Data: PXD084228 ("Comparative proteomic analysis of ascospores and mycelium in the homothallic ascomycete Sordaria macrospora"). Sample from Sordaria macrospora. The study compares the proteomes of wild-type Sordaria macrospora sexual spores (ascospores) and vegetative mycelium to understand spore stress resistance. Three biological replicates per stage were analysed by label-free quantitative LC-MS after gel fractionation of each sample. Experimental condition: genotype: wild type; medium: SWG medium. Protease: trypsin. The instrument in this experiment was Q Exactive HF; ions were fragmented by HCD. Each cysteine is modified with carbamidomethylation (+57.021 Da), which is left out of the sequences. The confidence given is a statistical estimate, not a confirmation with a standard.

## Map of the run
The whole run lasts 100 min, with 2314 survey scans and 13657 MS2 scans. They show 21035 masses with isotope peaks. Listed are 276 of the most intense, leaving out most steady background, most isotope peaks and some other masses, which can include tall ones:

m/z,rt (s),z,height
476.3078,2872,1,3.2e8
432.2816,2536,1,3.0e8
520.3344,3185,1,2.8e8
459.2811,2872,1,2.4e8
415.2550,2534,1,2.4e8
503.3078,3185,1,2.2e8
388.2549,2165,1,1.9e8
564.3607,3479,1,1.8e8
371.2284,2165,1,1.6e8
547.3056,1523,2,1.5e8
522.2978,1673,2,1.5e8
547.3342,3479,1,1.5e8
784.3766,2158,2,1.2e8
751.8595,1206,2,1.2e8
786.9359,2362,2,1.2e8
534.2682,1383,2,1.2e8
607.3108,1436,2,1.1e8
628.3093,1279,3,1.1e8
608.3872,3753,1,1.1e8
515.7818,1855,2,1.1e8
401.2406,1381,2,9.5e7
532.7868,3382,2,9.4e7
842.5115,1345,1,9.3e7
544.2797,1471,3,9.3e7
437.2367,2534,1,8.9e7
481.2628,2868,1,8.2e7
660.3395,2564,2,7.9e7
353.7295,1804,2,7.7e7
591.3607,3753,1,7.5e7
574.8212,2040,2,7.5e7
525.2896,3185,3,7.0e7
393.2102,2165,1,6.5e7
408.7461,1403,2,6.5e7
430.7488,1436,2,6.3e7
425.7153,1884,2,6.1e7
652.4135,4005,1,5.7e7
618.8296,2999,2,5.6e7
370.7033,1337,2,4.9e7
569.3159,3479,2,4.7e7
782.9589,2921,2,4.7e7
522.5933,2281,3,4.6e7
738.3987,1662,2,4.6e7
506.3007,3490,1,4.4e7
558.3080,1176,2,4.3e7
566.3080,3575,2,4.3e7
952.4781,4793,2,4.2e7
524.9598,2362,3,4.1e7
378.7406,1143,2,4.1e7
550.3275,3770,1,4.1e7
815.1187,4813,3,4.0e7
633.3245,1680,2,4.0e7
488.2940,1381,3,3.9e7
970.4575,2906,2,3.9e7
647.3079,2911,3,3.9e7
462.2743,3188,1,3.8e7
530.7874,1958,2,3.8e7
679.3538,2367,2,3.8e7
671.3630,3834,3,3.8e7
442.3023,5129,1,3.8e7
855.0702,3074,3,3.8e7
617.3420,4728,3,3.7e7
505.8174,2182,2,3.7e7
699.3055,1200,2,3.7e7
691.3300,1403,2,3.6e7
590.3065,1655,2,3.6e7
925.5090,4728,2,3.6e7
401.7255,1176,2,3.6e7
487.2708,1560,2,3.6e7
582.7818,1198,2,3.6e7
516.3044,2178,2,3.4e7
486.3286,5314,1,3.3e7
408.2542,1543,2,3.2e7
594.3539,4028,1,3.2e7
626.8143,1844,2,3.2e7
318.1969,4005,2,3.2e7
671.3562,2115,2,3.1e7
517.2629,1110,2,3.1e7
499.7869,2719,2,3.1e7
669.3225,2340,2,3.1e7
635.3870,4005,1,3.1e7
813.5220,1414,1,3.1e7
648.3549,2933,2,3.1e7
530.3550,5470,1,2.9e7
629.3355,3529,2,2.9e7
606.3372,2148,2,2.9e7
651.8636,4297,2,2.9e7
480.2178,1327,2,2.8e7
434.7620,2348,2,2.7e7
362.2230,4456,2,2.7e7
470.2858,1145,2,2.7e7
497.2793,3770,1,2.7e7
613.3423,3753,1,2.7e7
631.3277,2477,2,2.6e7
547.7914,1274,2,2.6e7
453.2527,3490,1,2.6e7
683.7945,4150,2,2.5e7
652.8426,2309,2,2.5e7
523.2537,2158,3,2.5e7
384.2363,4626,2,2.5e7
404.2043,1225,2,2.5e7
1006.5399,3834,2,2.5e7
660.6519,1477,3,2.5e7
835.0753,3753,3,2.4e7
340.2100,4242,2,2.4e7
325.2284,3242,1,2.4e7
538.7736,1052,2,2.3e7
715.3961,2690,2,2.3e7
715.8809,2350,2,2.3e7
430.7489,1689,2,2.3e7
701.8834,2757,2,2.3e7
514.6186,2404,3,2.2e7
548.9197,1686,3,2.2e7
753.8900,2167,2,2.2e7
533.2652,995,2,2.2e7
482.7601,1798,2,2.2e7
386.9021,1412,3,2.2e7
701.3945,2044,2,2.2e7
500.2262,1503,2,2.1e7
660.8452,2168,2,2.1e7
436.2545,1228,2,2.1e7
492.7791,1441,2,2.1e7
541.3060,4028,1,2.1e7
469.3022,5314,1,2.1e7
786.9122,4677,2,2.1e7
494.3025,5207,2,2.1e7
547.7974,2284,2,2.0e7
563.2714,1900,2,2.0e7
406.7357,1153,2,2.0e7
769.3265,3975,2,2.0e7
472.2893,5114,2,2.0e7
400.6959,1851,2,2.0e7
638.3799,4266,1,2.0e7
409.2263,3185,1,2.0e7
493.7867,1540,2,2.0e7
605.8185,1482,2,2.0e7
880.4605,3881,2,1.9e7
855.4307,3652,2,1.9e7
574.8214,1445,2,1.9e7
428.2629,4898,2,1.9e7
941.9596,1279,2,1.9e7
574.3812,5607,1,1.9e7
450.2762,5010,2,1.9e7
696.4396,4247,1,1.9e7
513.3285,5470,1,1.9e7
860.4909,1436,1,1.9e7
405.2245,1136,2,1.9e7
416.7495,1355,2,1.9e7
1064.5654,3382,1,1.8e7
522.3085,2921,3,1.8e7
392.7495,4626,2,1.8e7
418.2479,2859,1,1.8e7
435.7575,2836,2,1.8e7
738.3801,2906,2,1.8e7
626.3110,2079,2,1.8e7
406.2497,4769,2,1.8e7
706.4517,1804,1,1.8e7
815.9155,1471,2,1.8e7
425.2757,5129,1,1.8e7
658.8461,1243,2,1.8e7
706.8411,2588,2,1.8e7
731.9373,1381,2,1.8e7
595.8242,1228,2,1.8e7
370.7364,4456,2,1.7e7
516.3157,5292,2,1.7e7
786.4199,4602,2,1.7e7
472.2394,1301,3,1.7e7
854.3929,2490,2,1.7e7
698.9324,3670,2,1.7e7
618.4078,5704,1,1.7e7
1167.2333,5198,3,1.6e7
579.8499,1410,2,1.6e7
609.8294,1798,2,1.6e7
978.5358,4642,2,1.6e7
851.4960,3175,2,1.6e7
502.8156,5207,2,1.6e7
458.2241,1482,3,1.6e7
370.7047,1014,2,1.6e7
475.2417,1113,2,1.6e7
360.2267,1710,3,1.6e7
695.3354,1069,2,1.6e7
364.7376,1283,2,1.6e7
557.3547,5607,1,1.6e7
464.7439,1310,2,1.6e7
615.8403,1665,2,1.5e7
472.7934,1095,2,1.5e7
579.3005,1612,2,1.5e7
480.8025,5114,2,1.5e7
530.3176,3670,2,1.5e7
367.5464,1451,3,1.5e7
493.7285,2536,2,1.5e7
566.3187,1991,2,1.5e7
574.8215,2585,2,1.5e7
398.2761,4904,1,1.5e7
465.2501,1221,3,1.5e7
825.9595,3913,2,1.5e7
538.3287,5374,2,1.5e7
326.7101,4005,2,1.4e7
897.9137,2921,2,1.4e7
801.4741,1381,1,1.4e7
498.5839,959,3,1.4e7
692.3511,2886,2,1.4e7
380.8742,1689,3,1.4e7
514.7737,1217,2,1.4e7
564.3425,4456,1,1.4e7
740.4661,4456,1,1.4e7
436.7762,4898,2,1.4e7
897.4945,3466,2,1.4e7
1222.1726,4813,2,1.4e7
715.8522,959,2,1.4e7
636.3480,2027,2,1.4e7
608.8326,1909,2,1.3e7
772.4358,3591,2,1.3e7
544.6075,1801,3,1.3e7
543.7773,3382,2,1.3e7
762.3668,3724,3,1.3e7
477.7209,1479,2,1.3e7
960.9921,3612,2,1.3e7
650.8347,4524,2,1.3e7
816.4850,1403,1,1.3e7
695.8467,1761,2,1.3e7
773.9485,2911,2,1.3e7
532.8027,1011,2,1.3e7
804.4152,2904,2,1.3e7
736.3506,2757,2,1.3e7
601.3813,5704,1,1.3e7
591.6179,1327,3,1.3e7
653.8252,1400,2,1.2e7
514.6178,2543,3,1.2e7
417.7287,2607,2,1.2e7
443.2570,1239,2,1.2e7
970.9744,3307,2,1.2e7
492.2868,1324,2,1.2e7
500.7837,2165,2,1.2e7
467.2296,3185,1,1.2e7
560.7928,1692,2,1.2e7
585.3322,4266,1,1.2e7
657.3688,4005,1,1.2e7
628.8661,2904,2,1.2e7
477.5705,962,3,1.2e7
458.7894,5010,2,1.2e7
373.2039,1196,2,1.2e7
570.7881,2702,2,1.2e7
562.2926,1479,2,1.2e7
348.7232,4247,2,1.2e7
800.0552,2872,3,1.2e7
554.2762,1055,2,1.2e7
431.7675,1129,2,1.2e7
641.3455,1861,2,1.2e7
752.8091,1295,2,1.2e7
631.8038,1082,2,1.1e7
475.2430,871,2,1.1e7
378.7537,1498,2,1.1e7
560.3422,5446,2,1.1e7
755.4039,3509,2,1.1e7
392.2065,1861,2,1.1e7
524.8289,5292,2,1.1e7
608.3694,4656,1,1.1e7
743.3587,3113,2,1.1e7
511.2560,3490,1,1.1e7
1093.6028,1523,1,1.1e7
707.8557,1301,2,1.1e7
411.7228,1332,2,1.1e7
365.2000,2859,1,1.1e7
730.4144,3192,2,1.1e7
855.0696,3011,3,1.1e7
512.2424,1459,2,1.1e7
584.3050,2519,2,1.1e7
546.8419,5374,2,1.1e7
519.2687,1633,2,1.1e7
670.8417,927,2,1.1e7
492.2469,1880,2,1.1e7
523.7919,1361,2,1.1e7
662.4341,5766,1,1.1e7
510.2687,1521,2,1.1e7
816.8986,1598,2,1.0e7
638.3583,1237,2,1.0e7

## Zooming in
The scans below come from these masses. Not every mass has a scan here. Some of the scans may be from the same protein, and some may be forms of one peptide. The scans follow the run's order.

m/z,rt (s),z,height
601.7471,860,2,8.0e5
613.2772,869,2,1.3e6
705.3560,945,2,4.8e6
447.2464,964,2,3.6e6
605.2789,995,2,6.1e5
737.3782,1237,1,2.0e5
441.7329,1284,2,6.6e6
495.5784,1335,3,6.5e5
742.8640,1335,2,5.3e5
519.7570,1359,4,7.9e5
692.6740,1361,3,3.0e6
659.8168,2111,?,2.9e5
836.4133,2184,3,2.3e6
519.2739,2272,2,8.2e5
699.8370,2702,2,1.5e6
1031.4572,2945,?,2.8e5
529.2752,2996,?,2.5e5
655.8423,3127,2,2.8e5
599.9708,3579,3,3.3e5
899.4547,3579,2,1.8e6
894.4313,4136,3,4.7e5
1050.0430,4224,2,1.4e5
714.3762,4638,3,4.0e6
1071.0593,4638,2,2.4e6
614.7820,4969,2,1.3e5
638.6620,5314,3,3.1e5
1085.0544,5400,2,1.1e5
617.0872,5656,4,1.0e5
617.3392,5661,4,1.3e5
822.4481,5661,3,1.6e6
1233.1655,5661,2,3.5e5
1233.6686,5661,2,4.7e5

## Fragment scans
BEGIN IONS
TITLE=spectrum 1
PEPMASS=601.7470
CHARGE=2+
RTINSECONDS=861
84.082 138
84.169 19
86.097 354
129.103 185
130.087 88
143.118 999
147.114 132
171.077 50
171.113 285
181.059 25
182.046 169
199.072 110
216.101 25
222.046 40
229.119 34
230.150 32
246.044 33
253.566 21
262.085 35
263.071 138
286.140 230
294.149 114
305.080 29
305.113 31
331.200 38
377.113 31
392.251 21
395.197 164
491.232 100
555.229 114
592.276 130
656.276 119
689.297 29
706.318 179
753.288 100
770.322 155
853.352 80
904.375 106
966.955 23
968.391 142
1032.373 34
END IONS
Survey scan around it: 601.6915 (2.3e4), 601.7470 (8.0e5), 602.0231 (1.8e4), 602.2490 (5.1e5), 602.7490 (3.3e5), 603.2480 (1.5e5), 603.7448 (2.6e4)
Marked peaks: y1 +K 147.11, y2 +M(ox) 294.15, y3 +T 395.20, y4 +C 555.23, y5 +T 656.28, y6 +N 770.32, y8 +DM(ox) 1032.37, b2 +GL 171.11, b3 +D 286.14, y1-18 129.10, y1-17 130.09, y2-64 230.15, y3-64 331.20, y4-64 491.23, y5-64 592.28, y6-64 706.32, y6-17 753.29, y7-64 853.35, a2 143.12, internal-NT 216.10, internal-LD 229.12, internal-M(ox)N 262.09, internal-DM(ox) 263.07, internal-DM(ox)N 377.11, imm K-17 84.08, imm L/I 86.10
Candidates, best first:
1. GLDM(ox)NTCTM(ox)K (0.99)

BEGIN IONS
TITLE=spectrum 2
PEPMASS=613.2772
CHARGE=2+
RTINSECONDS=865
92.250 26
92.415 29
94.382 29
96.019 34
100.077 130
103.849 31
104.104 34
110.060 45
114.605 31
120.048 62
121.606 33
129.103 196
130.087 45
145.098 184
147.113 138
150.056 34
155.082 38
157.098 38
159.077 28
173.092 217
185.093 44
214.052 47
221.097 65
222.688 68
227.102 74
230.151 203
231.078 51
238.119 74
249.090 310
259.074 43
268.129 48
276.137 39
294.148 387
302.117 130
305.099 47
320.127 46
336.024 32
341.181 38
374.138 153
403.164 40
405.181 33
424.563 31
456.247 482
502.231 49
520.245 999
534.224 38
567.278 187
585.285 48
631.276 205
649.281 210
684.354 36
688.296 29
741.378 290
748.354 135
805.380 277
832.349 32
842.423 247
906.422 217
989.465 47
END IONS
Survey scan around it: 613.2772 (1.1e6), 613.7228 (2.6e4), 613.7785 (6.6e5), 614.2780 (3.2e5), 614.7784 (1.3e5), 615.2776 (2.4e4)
Marked peaks: y1 +K 147.11, y2 +M(ox) 294.15, y4 +PE 520.25, y5 +E 649.28, y6 +V 748.35, y7 +G 805.38, y8 +T 906.42, b2 +AT 173.09, b3 +M(ox) 320.13, y1-18 129.10, y1-17 130.09, y2-64 230.15, y2-18 276.14, y3-18 405.18, y4-64 456.25, y4-18 502.23, y5-64 585.29, y5-18 631.28, y6-64 684.35, y7-64 741.38, y8-64 842.42, y9-64 989.47, b2-18 155.08, b3-18 302.12, b4-18 403.16, b7-18 688.30, a2 145.10, internal-GV 157.10, internal-TG 159.08, internal-TM(ox)-28 221.10, internal-EP 227.10, internal-TM(ox)-18 231.08, internal-TM(ox) 249.09, internal-PEM(ox) 374.14
Candidates, best first:
1. ATM(ox)TGVEPEM(ox)K (0.99)

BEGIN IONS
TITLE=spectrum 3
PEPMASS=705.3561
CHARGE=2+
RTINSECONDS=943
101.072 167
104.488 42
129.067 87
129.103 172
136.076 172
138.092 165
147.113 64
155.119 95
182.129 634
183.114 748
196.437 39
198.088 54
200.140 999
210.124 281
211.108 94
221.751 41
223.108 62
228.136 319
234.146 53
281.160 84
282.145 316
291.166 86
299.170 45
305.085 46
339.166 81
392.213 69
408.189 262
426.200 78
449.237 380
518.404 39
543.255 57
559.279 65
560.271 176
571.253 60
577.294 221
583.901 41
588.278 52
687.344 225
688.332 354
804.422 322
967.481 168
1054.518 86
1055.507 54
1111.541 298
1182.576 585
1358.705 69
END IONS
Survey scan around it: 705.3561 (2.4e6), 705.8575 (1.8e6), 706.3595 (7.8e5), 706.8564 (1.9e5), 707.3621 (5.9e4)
Marked peaks: y1 +K 147.11, y2 +S 234.15, y3 +G 291.17, y4 +T 392.21, y5 +G 449.24, y6 +Q 577.29, y8 +VQ 804.42, y9 +Y 967.48, y10 +S 1054.52, y11 +G 1111.54, y12 +A 1182.58, b2 +QV 228.14, b3 +A 299.17, y1-18 129.10, y6-18 559.28, y6-17 560.27, b2-18 210.12, b2-17 211.11, b3-18 281.16, b3-17 282.15, b4-17 339.17, b5-17 426.20, b6-18 588.28, b7-18 687.34, b7-17 688.33, a1 101.07, a2 200.14, internal-AG 129.07, imm Y 136.08
Candidates, best first:
1. QVAGSYVQQGTGSK (0.99)

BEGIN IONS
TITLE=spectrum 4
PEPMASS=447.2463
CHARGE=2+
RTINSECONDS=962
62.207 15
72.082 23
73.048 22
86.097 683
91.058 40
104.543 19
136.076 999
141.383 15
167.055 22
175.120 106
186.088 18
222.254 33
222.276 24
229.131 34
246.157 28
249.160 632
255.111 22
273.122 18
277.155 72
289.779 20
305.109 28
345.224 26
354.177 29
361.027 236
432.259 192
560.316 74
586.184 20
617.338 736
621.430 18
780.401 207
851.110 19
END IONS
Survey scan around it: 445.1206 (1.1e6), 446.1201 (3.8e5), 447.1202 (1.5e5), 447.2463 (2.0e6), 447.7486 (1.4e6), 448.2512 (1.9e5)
Marked peaks: y1 +R 175.12, y2 +A 246.16, y3 +V 345.22, y4 +S 432.26, y5 +Q 560.32, y6 +G 617.34, y7 +Y 780.40, b2 +LY 277.16, y2-17 229.13, a2 249.16, internal-GQ 186.09, internal-GQS-18 255.11, internal-GQS 273.12, imm V 72.08, imm L/I 86.10, imm Y 136.08
Candidates, best first:
1. LYGQSVAR (0.99)

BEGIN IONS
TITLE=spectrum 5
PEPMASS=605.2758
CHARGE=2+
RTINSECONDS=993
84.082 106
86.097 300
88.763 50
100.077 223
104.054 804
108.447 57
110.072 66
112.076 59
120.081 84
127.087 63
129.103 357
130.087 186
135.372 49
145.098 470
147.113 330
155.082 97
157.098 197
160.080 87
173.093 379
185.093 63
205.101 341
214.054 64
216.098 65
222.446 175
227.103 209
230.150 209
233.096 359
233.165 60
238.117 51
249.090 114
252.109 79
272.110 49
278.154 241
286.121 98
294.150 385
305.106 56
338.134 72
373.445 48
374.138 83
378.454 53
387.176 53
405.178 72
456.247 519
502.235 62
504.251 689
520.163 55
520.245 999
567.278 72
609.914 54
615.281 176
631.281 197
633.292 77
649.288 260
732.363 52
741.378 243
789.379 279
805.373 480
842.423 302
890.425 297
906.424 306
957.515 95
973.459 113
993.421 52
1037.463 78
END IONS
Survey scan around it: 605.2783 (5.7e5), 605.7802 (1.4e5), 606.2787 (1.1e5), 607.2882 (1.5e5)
Against scan 2, this peptide measures about 16.00 Da lighter. Recurring here: scan 2's b2, y1, y2, y4, y5, y7 and y8.
Marked peaks: y1 +K 147.11, y2 +M(ox) 294.15, y4 +PE 520.25, y5 +E 649.29, y7 +GV 805.37, y8 +T 906.42, y9 +M 1037.46, b2 +AT 173.09, b4 +MT 405.18, y1-18 129.10, y1-17 130.09, y2-64 230.15, y4-64 456.25, y4-18 502.24, y5-18 631.28, y7-64 741.38, y8-64 842.42, b2-18 155.08, b3-18 286.12, b4-18 387.18, a2 145.10, internal-GV 157.10, internal-TM-28 205.10, internal-EP 227.10, internal-TM 233.10, internal-PEM(ox) 374.14, imm K-17 84.08, imm M 104.05
Candidates, best first:
1. ATMTGVEPEM(ox)K (0.90)

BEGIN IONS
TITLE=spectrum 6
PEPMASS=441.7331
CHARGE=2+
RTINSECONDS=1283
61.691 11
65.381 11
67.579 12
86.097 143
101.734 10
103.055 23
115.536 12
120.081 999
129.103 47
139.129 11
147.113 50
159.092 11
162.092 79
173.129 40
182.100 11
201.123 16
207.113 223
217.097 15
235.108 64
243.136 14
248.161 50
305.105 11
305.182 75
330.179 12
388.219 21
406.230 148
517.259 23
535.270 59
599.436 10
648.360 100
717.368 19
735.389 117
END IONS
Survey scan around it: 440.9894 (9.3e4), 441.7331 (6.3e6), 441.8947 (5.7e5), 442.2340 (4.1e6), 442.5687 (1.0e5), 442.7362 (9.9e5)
Marked peaks: y1 +K 147.11, y2 +T 248.16, y3 +G 305.18, y4 +T 406.23, y5 +E 535.27, y6 +L 648.36, y7 +S 735.39, b2 +FS 235.11, y1-18 129.10, y4-18 388.22, y5-18 517.26, b2-18 217.10, b3-18 330.18, a2 207.11, internal-SL-28 173.13, internal-SL 201.12, internal-LE 243.14, imm L/I 86.10, imm F 120.08
Candidates, best first:
1. FSLETGTK (0.99)

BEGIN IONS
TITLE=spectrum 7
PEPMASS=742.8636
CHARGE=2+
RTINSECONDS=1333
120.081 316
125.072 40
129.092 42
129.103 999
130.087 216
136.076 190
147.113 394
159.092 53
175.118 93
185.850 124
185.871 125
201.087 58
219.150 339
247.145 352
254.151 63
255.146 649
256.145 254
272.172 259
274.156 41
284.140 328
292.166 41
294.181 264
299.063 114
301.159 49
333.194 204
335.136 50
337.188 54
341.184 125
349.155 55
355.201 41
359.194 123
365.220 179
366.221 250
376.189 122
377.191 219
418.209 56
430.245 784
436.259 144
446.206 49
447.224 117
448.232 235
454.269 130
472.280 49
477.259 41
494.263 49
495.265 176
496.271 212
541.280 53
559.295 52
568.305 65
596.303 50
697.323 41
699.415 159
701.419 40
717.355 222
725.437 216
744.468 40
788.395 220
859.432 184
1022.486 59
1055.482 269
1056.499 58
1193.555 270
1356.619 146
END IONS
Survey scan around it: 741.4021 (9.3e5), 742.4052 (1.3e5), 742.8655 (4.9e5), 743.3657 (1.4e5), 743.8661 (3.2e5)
Marked peaks: y1 +K 147.11, y2 +W 333.19, y3 +P 430.25, y4 +E 559.30, y6 +GT 717.36, y7 +A 788.40, y8 +A 859.43, y9 +Y 1022.49, y11 +GN 1193.56, y12 +Y 1356.62, b2 +KY 292.17, b6 697.32, b10 1055.48, y1-18 129.10, y1-17 130.09, y4-18 541.28, b2-18 274.16, b4-17 446.21, internal-YGN 335.14, imm Y 136.08, imm W 159.09
Candidates, best first:
1. KYGNYAAGTEPWK (0.99)

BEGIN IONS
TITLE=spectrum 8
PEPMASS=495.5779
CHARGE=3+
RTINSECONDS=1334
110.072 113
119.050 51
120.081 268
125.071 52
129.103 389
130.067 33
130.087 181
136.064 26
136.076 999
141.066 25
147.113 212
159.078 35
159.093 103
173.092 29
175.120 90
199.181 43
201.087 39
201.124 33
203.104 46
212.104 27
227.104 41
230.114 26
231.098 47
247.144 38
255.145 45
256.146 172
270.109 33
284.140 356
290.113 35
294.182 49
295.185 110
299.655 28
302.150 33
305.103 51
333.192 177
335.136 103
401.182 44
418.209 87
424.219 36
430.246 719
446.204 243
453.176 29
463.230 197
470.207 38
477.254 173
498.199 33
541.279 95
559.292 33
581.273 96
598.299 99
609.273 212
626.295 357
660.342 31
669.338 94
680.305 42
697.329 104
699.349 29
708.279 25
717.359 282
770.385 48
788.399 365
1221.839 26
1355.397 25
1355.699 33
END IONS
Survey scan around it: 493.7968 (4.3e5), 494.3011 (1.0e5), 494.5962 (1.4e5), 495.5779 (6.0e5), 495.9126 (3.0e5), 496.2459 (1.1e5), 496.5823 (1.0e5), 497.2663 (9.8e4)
The same neutral mass as scan 7, in a different charge state and at about the same time. The peaks in common include that scan's b6, y1, y2, y3, y4, y6 and y7.
Marked peaks: y1 +K 147.11, y2 +W 333.19, y3 +P 430.25, y4 +E 559.29, y5 +T 660.34, y6 +G 717.36, y7 +A 788.40, b4 463.23, b5 +Y 626.30, b6 +A 697.33, y1-18 129.10, y1-17 130.09, y4-18 541.28, y6-18 699.35, y7-18 770.39, b4-17 446.20, b5-17 609.27, b6-17 680.31, a5 598.30, a6 669.34, internal-GT-18 141.07, internal-GT 159.08, internal-TE-28 203.10, internal-AGT-18 212.10, internal-EP 227.10, internal-AGT 230.11, internal-TE 231.10, internal-PW-28 256.15, internal-PW 284.14, internal-YGN 335.14, internal-YGNY 498.20, imm Y 136.08, imm W 159.09
Candidates, best first:
1. KYGNYAAGTEPWK (0.99)

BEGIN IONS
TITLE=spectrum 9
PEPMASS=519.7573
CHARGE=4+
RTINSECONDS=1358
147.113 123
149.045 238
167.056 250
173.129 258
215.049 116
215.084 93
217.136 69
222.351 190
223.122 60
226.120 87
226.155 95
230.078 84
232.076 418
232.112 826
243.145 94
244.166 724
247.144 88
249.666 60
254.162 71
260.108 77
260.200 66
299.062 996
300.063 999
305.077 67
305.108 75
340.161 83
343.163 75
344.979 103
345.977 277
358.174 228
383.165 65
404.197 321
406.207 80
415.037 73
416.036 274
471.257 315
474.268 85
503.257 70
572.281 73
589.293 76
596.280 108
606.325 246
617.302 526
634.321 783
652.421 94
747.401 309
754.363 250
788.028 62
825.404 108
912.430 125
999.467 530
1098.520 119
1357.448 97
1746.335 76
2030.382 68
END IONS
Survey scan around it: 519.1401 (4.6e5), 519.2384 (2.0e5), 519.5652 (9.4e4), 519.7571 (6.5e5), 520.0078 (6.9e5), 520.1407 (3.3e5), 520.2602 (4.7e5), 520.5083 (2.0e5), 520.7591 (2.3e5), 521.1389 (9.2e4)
Marked peaks: y1 +K 147.11, y2 +P 244.17, y3 +C 404.20, y4 +V 503.26, y5 +N 617.30, y6 +H 754.36, y7 +A 825.40, y8 +S 912.43, y9 +S 999.47, y10 +V 1098.52, b2 +KN 243.15, b3 +D 358.17, b4 +I 471.26, b5 +Y 634.32, b6 +I 747.40, y2-18 226.16, b2-17 226.12, b3-18 340.16, a5 606.33, internal-ND 230.08, internal-AC 232.08, internal-CV-28 232.11, internal-CV 260.11, internal-NDI 343.16, internal-SSAH 383.17
Candidates, best first:
1. KNDIYIACVSSAHNVCPK (0.99)

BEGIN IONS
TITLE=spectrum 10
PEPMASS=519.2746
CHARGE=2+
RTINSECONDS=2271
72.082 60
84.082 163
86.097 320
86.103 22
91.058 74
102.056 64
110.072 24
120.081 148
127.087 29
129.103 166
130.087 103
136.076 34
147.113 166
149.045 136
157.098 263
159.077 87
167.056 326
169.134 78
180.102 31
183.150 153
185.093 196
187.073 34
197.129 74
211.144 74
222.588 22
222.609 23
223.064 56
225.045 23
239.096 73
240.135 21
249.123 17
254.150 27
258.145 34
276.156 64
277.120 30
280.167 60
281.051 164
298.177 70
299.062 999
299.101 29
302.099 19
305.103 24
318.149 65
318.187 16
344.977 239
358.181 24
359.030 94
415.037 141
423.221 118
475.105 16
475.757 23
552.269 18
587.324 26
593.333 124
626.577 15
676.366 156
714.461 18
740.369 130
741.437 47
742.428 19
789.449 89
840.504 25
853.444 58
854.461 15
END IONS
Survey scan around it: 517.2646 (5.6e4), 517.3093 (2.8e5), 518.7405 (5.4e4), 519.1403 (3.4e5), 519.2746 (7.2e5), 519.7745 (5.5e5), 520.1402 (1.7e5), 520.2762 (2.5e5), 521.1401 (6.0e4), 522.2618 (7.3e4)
Marked peaks: y1 +K 147.11, y2 +E 276.16, y3 +F 423.22, y5 +GI 593.33, y6 +M(ox) 740.37, y7 +L 853.44, y8^2+ +P 475.76, b2 +SP 185.09, b3 +L 298.18, y1-18 129.10, y1-17 130.09, y2-18 258.15, y6-64 676.37, y7-64 789.45, b3-18 280.17, a2 157.10, internal-LM(ox)G 318.15, internal-PLM(ox) 358.18, imm K-17 84.08, imm L/I 86.10, imm E 102.06, imm F 120.08
Candidates, best first:
1. SPLM(ox)GIFEK (0.99)

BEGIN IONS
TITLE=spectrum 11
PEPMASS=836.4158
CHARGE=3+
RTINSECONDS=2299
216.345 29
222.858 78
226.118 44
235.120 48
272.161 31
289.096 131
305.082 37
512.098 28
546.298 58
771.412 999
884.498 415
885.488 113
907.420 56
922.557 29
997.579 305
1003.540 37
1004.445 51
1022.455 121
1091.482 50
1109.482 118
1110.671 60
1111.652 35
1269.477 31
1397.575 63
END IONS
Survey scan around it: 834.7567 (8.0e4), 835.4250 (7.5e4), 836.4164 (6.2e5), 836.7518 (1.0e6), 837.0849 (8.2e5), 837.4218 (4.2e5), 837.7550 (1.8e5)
Marked peaks: y5 546.30, y7 +PQ 771.41, y8 +I 884.50, y9 +I 997.58, y10 +L 1110.67, b2 +HP 235.12, b9 907.42, b10 +D 1022.46, b11 +S 1109.48, b13 +CQ 1397.58, b10-18 1004.45, b11-18 1091.48, internal-PQ 226.12, internal-LAS 272.16, internal-CQ 289.10
Candidates, best first:
1. HPLASTNDADSCQLIIPQSQVGR (0.90)

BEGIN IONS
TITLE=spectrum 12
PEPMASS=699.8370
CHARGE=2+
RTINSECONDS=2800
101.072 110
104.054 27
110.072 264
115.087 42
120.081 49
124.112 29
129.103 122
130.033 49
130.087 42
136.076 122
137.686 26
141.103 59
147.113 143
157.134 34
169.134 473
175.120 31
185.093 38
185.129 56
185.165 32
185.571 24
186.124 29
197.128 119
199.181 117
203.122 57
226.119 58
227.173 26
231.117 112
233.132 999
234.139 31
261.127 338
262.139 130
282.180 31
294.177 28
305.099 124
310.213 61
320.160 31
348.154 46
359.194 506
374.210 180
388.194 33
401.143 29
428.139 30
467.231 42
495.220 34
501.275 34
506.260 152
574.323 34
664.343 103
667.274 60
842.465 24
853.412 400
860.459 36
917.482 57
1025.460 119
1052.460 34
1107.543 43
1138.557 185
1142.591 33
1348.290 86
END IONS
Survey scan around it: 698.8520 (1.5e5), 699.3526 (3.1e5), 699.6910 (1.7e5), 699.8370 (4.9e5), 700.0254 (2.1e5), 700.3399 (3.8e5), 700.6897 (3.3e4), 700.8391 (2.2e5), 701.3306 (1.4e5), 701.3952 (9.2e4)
Marked peaks: y1 +K 147.11, y2 +D 262.14, y3 +P 359.19, y4 +F 506.26, y7 +PSY 853.41, y9 +GD 1025.46, y10 +L 1138.56, b2 +M(ox)I 261.13, b3 +L 374.21, y1-18 129.10, y1-17 130.09, b2-64 197.13, b3-64 310.21, a2 233.13, internal-PS 185.09, internal-PSY 348.15, imm M 104.05, imm F 120.08, imm Y 136.08, a2 isotope 234.14
Candidates, best first:
1. M(ox)ILGDPSYFPDK (0.99)

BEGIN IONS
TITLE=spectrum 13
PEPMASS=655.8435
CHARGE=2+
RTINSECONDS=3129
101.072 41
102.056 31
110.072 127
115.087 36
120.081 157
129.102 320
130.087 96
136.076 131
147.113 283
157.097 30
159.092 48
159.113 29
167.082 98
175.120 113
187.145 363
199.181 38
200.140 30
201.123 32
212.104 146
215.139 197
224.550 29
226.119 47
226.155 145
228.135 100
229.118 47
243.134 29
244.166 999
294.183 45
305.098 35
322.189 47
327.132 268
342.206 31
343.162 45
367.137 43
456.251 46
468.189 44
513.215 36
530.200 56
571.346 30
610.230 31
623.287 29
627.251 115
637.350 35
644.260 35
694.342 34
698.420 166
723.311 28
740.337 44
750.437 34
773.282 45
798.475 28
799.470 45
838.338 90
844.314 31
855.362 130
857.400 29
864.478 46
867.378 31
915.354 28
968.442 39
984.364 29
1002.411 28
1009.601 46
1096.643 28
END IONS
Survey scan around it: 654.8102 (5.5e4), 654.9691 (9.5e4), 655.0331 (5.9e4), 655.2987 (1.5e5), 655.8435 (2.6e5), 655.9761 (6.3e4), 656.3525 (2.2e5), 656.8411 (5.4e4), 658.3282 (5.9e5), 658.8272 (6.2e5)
Marked peaks: y1 +K 147.11, y2 +P 244.17, y5 +DLV 571.35, y7 +NI 798.48, b2 +PN 212.10, b3 +D 327.13, b4 +W 513.22, b5 +N 627.25, b6 +I 740.34, b7 +D 855.36, b8 +L 968.44, y1-18 129.10, y1-17 130.09, y2-18 226.16, b5-17 610.23, b6-17 723.31, b7-17 838.34, internal-NI-28 200.14, internal-ID-28 201.12, internal-NI 228.14, internal-ID 229.12, internal-NID 343.16, internal-NDWN 530.20, imm W 159.09
Candidates, best first:
1. PNDWNIDLVPK (0.99)

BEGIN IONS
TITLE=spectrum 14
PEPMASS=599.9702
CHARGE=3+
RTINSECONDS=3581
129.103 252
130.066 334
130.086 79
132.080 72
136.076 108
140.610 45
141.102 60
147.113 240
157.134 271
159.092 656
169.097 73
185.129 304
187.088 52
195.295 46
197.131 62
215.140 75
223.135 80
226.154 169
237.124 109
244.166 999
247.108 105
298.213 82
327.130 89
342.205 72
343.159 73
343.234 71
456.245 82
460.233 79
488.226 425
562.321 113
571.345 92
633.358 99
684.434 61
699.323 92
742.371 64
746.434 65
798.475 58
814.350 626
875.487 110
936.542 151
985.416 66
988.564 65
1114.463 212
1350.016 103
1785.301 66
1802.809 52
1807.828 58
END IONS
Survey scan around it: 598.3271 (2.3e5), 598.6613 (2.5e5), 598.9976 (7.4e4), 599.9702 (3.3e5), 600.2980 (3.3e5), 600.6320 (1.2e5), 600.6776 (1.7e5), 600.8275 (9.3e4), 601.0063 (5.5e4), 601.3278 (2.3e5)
Relative to scan 13, the neutral mass is about 487.22 Da heavier. The peaks in common include that scan's y1, y2, y5 and y7. Moved by the same mass: that scan's b2 to 699.32 (b6 here), b3 to 814.35 (b7 here), b5 to 1114.46 (b9 here).
Marked peaks: y1 +K 147.11, y2 +P 244.17, y3 +V 343.23, y5 +DL 571.35, y6 +I 684.43, y7 +N 798.48, b4 488.23, b6 +PN 699.32, b7 +D 814.35, b9 +WN 1114.46, y1-18 129.10, y1-17 130.09, y2-18 226.15, a2 247.11, a4 460.23, internal-VP 197.13, internal-PND 327.13, internal-IDL 342.21, internal-NID 343.16, internal-NIDL 456.25, imm Y 136.08, imm W 159.09
Candidates, best first:
1. (pyro)-QYGRPNDWNIDLVPK (0.99)

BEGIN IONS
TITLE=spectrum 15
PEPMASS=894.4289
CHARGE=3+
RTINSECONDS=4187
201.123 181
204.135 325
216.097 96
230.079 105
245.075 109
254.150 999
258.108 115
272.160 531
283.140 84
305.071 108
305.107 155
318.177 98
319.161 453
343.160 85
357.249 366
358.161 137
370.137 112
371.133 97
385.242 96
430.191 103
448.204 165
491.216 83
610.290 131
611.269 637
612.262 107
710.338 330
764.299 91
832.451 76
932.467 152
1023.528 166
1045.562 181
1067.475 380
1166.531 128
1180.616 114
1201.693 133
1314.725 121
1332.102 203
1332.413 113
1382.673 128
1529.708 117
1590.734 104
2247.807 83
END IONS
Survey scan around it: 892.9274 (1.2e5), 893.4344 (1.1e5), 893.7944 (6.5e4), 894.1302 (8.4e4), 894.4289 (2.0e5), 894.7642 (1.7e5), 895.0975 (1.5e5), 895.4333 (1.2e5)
Marked peaks: y2 +GK 204.14, y3 +N(deam) 319.16, y4 +E 448.20, y5 +Y 611.27, y6 +V 710.34, b2 +LS 201.12, b3 +A 272.16, b4 +I 385.24, y4-18 430.19, b3-18 254.15, a4 357.25, internal-NT 216.10, internal-DE 245.08, internal-DEL 358.16
Candidates, best first:
1. LSAIYGGTYM(ox)LNTNVDELVYEN(deam)GK (0.90)

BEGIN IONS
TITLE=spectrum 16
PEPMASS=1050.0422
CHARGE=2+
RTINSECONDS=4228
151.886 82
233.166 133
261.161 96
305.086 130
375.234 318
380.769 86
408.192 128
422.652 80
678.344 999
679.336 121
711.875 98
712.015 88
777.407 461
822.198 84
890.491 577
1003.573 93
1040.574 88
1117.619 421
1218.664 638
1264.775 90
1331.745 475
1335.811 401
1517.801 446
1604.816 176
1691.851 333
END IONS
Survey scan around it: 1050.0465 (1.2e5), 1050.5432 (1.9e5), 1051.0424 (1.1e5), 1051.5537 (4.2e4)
Marked peaks: y3 +VTR 375.23, y6 +STD 678.34, y7 +V 777.41, y8 +L 890.49, y9 +I 1003.57, y10 +N 1117.62, y11 +T 1218.66, y12 +L 1331.75, y14 +GE 1517.80, b2 +FL 261.16, b3 +M(ox) 408.19, a2 233.17
Candidates, best first:
1. FLM(ox)SSGELTNILVSTDVTR (0.99)

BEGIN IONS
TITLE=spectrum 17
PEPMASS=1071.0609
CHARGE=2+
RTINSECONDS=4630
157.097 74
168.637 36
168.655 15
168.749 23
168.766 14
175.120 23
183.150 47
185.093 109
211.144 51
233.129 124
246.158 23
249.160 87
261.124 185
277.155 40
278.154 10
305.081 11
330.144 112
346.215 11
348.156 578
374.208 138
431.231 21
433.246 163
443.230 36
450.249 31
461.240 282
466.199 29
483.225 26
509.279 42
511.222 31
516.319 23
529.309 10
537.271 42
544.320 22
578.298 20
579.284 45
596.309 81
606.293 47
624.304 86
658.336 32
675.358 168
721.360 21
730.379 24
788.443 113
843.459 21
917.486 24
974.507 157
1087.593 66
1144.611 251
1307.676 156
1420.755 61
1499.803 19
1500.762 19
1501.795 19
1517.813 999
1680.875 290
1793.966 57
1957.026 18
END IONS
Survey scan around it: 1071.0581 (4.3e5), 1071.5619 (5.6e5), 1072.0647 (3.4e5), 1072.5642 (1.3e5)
Marked peaks: y1 +R 175.12, y2 +A 246.16, y4 +GF 450.25, y6 +PQ 675.36, y7 +L 788.44, y8 +E 917.49, y9 +G 974.51, y10 +L 1087.59, y11 +G 1144.61, y12 +Y 1307.68, y13 +L 1420.76, y14 +P 1517.81, y15 +Y 1680.88, y16 +I 1793.97, y17 +Y 1957.03, b2 +SP 185.09, b3 +Y 348.16, b4 +I 461.24, b5 +Y 624.30, b6 +P 721.36, y6-17 658.34, y14-18 1499.80, b3-18 330.14, b4-18 443.23, b5-18 606.29, a2 157.10, a4 433.25, a5 596.31, internal-PL-28 183.15, internal-PL 211.14, internal-PY-28 233.13, internal-YI-28 249.16, internal-PY 261.12, internal-YI 277.16, internal-PYI 374.21, internal-PLYG 431.23, internal-PYIY 537.27
Candidates, best first:
1. SPYIYPLYGLGELPQGFAR (0.99)

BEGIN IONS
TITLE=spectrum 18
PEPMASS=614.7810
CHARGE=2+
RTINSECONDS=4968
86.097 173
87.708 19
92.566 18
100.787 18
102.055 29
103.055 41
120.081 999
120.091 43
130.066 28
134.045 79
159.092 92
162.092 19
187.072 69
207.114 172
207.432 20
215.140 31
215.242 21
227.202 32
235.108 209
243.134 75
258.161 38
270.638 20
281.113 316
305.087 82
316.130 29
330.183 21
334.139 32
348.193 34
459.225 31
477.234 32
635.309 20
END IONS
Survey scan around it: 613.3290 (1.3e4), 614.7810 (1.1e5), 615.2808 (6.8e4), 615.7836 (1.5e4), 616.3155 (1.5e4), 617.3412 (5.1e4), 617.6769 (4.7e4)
Marked peaks: y1 +D 134.05, y2 +F 281.11, b2 +SF 235.11, b3 +I 348.19, b4 +E 477.23, b3-18 330.18, b4-18 459.23, a2 207.11, internal-GE 187.07, internal-IE-28 215.14, internal-IE 243.13, internal-EW 316.13, internal-GEF 334.14, imm L/I 86.10, imm E 102.06, imm F 120.08, imm W 159.09
Candidates, best first:
1. SFIEWVGEFD (0.99)

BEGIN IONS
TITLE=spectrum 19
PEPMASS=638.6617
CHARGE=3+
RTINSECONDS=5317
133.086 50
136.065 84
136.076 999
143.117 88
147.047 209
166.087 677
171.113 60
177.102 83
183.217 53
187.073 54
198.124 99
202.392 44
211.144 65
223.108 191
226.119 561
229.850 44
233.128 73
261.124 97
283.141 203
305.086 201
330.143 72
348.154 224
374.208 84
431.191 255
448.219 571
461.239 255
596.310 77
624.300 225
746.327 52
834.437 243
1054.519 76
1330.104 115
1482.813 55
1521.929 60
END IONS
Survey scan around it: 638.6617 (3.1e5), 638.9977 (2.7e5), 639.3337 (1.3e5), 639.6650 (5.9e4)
Compared with scan 17, the neutral mass is about 227.14 Da lighter. The peaks in common include that scan's b3, b4 and b5. Moved by the same mass: scan 17's y4 to 223.11 (y2 here), y6 to 448.22 (y4 here).
Marked peaks: y1 +F 166.09, y2 +G 223.11, y4 +PQ 448.22, b3 +SPY 348.15, b4 +I 461.24, b5 +Y 624.30, b7 +PL 834.44, b9 +YG 1054.52, y4-17 431.19, b3-18 330.14, a5 596.31, internal-GL-28 143.12, internal-GL 171.11, internal-GE 187.07, internal-PQ-28 198.12, internal-PL 211.14, internal-PQ 226.12, internal-PY-28 233.13, internal-PY 261.12, internal-PQG 283.14, internal-PYI 374.21, imm Y 136.08
Candidates, best first:
1. SPYIYPLYGLGELPQGF (0.99)

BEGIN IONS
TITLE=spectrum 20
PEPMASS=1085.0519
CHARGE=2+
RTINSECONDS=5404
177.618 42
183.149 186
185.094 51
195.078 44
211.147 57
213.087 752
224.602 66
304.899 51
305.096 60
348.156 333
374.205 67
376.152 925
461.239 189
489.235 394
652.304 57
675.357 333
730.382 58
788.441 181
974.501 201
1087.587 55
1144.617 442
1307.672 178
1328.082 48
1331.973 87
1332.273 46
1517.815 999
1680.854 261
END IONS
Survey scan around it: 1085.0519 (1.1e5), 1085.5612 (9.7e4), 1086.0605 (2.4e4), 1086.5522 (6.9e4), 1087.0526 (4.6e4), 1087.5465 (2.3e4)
Compared with scan 17, this peptide measures about 27.98 Da heavier. Recurring here: that scan's y6, y7, y9, y10, y11, y12, y14 and y15.
Marked peaks: y6 675.36, y7 +L 788.44, y9 +GE 974.50, y10 +L 1087.59, y11 +G 1144.62, y12 +Y 1307.67, y14 +PL 1517.82, y15 +Y 1680.85, b2 +(fo)-SP 213.09, b3 +Y 376.15, b4 +I 489.24, b5 +Y 652.30, b2-18 195.08, a2 185.09, a3 348.16, a4 461.24, internal-PYI 374.21
Candidates, best first:
1. (fo)-SPYIYPLYGLGELPQGFAR (0.85)

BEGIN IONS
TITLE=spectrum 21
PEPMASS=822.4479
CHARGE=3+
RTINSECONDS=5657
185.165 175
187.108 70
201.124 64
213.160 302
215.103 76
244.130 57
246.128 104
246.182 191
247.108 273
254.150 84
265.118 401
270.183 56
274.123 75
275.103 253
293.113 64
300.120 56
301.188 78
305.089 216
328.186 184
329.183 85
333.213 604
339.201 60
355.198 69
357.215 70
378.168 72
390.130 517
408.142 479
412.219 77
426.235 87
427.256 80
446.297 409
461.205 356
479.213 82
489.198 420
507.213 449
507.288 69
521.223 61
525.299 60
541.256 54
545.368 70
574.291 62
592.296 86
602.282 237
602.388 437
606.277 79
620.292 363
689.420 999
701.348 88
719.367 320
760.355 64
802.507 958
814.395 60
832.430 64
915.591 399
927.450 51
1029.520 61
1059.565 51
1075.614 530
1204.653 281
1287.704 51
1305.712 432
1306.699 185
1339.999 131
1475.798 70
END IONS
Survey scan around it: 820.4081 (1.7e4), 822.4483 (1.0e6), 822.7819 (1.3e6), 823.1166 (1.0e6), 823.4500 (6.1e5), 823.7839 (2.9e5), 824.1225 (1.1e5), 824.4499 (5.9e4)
Marked peaks: y2 +VK 246.18, y3 +S 333.21, y4 +L 446.30, y5 +V 545.37, y6 +G 602.39, y7 +S 689.42, y8 +L 802.51, y9 +I 915.59, y10 +C 1075.61, y11 +E 1204.65, y12 +T 1305.71, y14 +GL 1475.80, b2 +EY 293.11, b3 +D 408.14, b4 +V 507.21, b5 +I 620.29, b6 +V 719.37, b7 +L 832.43, y12-18 1287.70, b2-18 275.10, b3-18 390.13, b4-18 489.20, b5-18 602.28, b6-18 701.35, b10-18 1029.52, a2 265.12, a4 479.21, a5 592.30, internal-VI-28 185.17, internal-SV 187.11, internal-LS 201.12, internal-VI 213.16, internal-DV 215.10, internal-SGV 244.13, internal-CI-28 246.13, internal-VLG 270.18, internal-CI 274.12, internal-DVI 328.19, internal-LGTG 329.18, internal-LSGV 357.22, internal-YDV 378.17, internal-DVIV 427.26
Candidates, best first:
1. EYDVIVLGTGLTECILSGVLSVK (0.99)

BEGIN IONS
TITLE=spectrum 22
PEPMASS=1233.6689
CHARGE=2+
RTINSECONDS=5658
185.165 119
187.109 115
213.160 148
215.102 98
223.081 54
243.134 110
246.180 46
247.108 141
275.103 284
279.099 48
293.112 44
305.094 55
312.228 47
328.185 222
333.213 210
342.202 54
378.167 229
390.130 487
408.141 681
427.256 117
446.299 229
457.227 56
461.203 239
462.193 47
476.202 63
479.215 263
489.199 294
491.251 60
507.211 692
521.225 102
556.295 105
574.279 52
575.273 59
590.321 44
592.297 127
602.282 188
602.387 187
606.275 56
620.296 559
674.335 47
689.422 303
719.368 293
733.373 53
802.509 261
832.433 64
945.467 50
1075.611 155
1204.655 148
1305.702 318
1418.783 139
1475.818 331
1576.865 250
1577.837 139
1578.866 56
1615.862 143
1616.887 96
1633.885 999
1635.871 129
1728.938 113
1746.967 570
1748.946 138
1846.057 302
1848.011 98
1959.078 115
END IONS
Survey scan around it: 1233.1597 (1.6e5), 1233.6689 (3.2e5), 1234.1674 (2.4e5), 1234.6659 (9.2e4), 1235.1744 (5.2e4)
Marked peaks: y2 +VK 246.18, y3 +S 333.21, y4 +L 446.30, y6 +GV 602.39, y7 +S 689.42, y8 +L 802.51, y10 +CI 1075.61, y11 +E 1204.66, y12 +T 1305.70, y13 +L 1418.78, y14 +G 1475.82, y15 +T 1576.87, y16 +G 1633.89, y17 +L 1746.97, y18 +V 1846.06, b2 +EY 293.11, b3 +D 408.14, b4 +V 507.21, b5 +I 620.30, b6 +V 719.37, b7 +L 832.43, y16-18 1615.86, y16-17 1616.89, y17-18 1728.94, b2-18 275.10, b3-18 390.13, b4-18 489.20, b5-18 602.28, a4 479.22, a5 592.30, internal-VI-28 185.17, internal-SV 187.11, internal-VI 213.16, internal-DV 215.10, internal-YD 279.10, internal-VIV 312.23, internal-DVI 328.19, internal-YDV 378.17, internal-DVIV 427.26, internal-YDVI 491.25
Candidates, best first:
1. EYDVIVLGTGLTECILSGVLSVK isolated at M+1 (0.99)

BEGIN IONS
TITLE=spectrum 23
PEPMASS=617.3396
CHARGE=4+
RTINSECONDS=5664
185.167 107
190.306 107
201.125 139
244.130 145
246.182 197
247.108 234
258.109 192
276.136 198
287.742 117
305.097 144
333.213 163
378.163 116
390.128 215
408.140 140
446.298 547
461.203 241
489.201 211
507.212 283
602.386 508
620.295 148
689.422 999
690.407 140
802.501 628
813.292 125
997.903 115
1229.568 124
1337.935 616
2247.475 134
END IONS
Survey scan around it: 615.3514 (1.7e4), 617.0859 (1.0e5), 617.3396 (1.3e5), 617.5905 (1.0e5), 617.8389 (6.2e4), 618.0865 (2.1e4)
Marked peaks: y2 +VK 246.18, y3 +S 333.21, y4 +L 446.30, y6 +GV 602.39, y7 +S 689.42, y8 +L 802.50, b3 +EYD 408.14, b4 +V 507.21, b5 +I 620.30, b3-18 390.13, b4-18 489.20, internal-LS 201.13, internal-SGV 244.13
Candidates, best first:
1. EYDVIVLGTGLTECILSGVLSVK isolated at M+1 (0.90)

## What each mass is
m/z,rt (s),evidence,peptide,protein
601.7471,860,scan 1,GLDM(ox)NTCTM(ox)K,Rab GDP dissociation inhibitor (A0A8S9A132)
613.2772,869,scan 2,ATM(ox)TGVEPEM(ox)K,Rab GDP dissociation inhibitor (A0A8S9A132)
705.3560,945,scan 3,QVAGSYVQQGTGSK,Rab GDP dissociation inhibitor (A0A8S9A132)
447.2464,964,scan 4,LYGQSVAR,Rab GDP dissociation inhibitor (A0A8S9A132)
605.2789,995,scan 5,ATMTGVEPEM(ox)K,Rab GDP dissociation inhibitor (A0A8S9A132)
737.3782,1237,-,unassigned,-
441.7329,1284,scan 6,FSLETGTK,Rab GDP dissociation inhibitor (A0A8S9A132)
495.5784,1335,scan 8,KYGNYAAGTEPWK,Rab GDP dissociation inhibitor (A0A8S9A132)
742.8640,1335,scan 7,KYGNYAAGTEPWK,Rab GDP dissociation inhibitor (A0A8S9A132)
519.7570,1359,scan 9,KNDIYIACVSSAHNVCPK,Rab GDP dissociation inhibitor (A0A8S9A132)
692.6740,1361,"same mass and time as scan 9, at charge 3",KNDIYIACVSSAHNVCPK,Rab GDP dissociation inhibitor (A0A8S9A132)
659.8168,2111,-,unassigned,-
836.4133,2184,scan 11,HPLASTNDADSCQLIIPQSQVGR,Rab GDP dissociation inhibitor (A0A8S9A132)
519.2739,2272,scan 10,SPLM(ox)GIFEK,Rab GDP dissociation inhibitor (A0A8S9A132)
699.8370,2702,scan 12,M(ox)ILGDPSYFPDK,Rab GDP dissociation inhibitor (A0A8S9A132)
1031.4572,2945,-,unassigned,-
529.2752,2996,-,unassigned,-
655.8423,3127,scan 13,PNDWNIDLVPK,Rab GDP dissociation inhibitor (A0A8S9A132)
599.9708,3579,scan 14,(pyro)-QYGRPNDWNIDLVPK,Rab GDP dissociation inhibitor (A0A8S9A132)
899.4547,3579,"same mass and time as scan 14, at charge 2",(pyro)-QYGRPNDWNIDLVPK,Rab GDP dissociation inhibitor (A0A8S9A132)
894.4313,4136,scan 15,LSAIYGGTYM(ox)LNTNVDELVYEN(deam)GK,Rab GDP dissociation inhibitor (A0A8S9A132)
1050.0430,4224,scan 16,FLM(ox)SSGELTNILVSTDVTR,Rab GDP dissociation inhibitor (A0A8S9A132)
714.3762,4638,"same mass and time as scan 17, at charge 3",SPYIYPLYGLGELPQGFAR,Rab GDP dissociation inhibitor (A0A8S9A132)
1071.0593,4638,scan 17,SPYIYPLYGLGELPQGFAR,Rab GDP dissociation inhibitor (A0A8S9A132)
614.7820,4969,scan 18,SFIEWVGEFD,Rab GDP dissociation inhibitor (A0A8S9A132)
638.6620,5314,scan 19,SPYIYPLYGLGELPQGF,Rab GDP dissociation inhibitor (A0A8S9A132)
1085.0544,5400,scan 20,(fo)-SPYIYPLYGLGELPQGFAR,Rab GDP dissociation inhibitor (A0A8S9A132)
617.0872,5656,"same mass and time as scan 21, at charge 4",EYDVIVLGTGLTECILSGVLSVK,Rab GDP dissociation inhibitor (A0A8S9A132)
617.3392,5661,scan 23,EYDVIVLGTGLTECILSGVLSVK isolated at M+1,Rab GDP dissociation inhibitor (A0A8S9A132)
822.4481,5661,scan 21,EYDVIVLGTGLTECILSGVLSVK,Rab GDP dissociation inhibitor (A0A8S9A132)
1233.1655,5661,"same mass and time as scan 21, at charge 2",EYDVIVLGTGLTECILSGVLSVK,Rab GDP dissociation inhibitor (A0A8S9A132)
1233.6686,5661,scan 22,EYDVIVLGTGLTECILSGVLSVK isolated at M+1,Rab GDP dissociation inhibitor (A0A8S9A132)

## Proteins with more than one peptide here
- Scans 1, 2, 3, 4, 5, 6, 7, 8, 9, 10, 11, 12, 13, 14, 15, 16, 17, 18, 19, 20, 21, 22 and 23: 18 peptides of Rab GDP dissociation inhibitor (SMACR_01701, A0A8S9A132). These scans cover residues 8-30, 58-104, 110-123, 139-147, 152-161, 170-179, 185-192, 223-230, 234-276, 282-292, 299-310 and 326-366 of its 465 residues.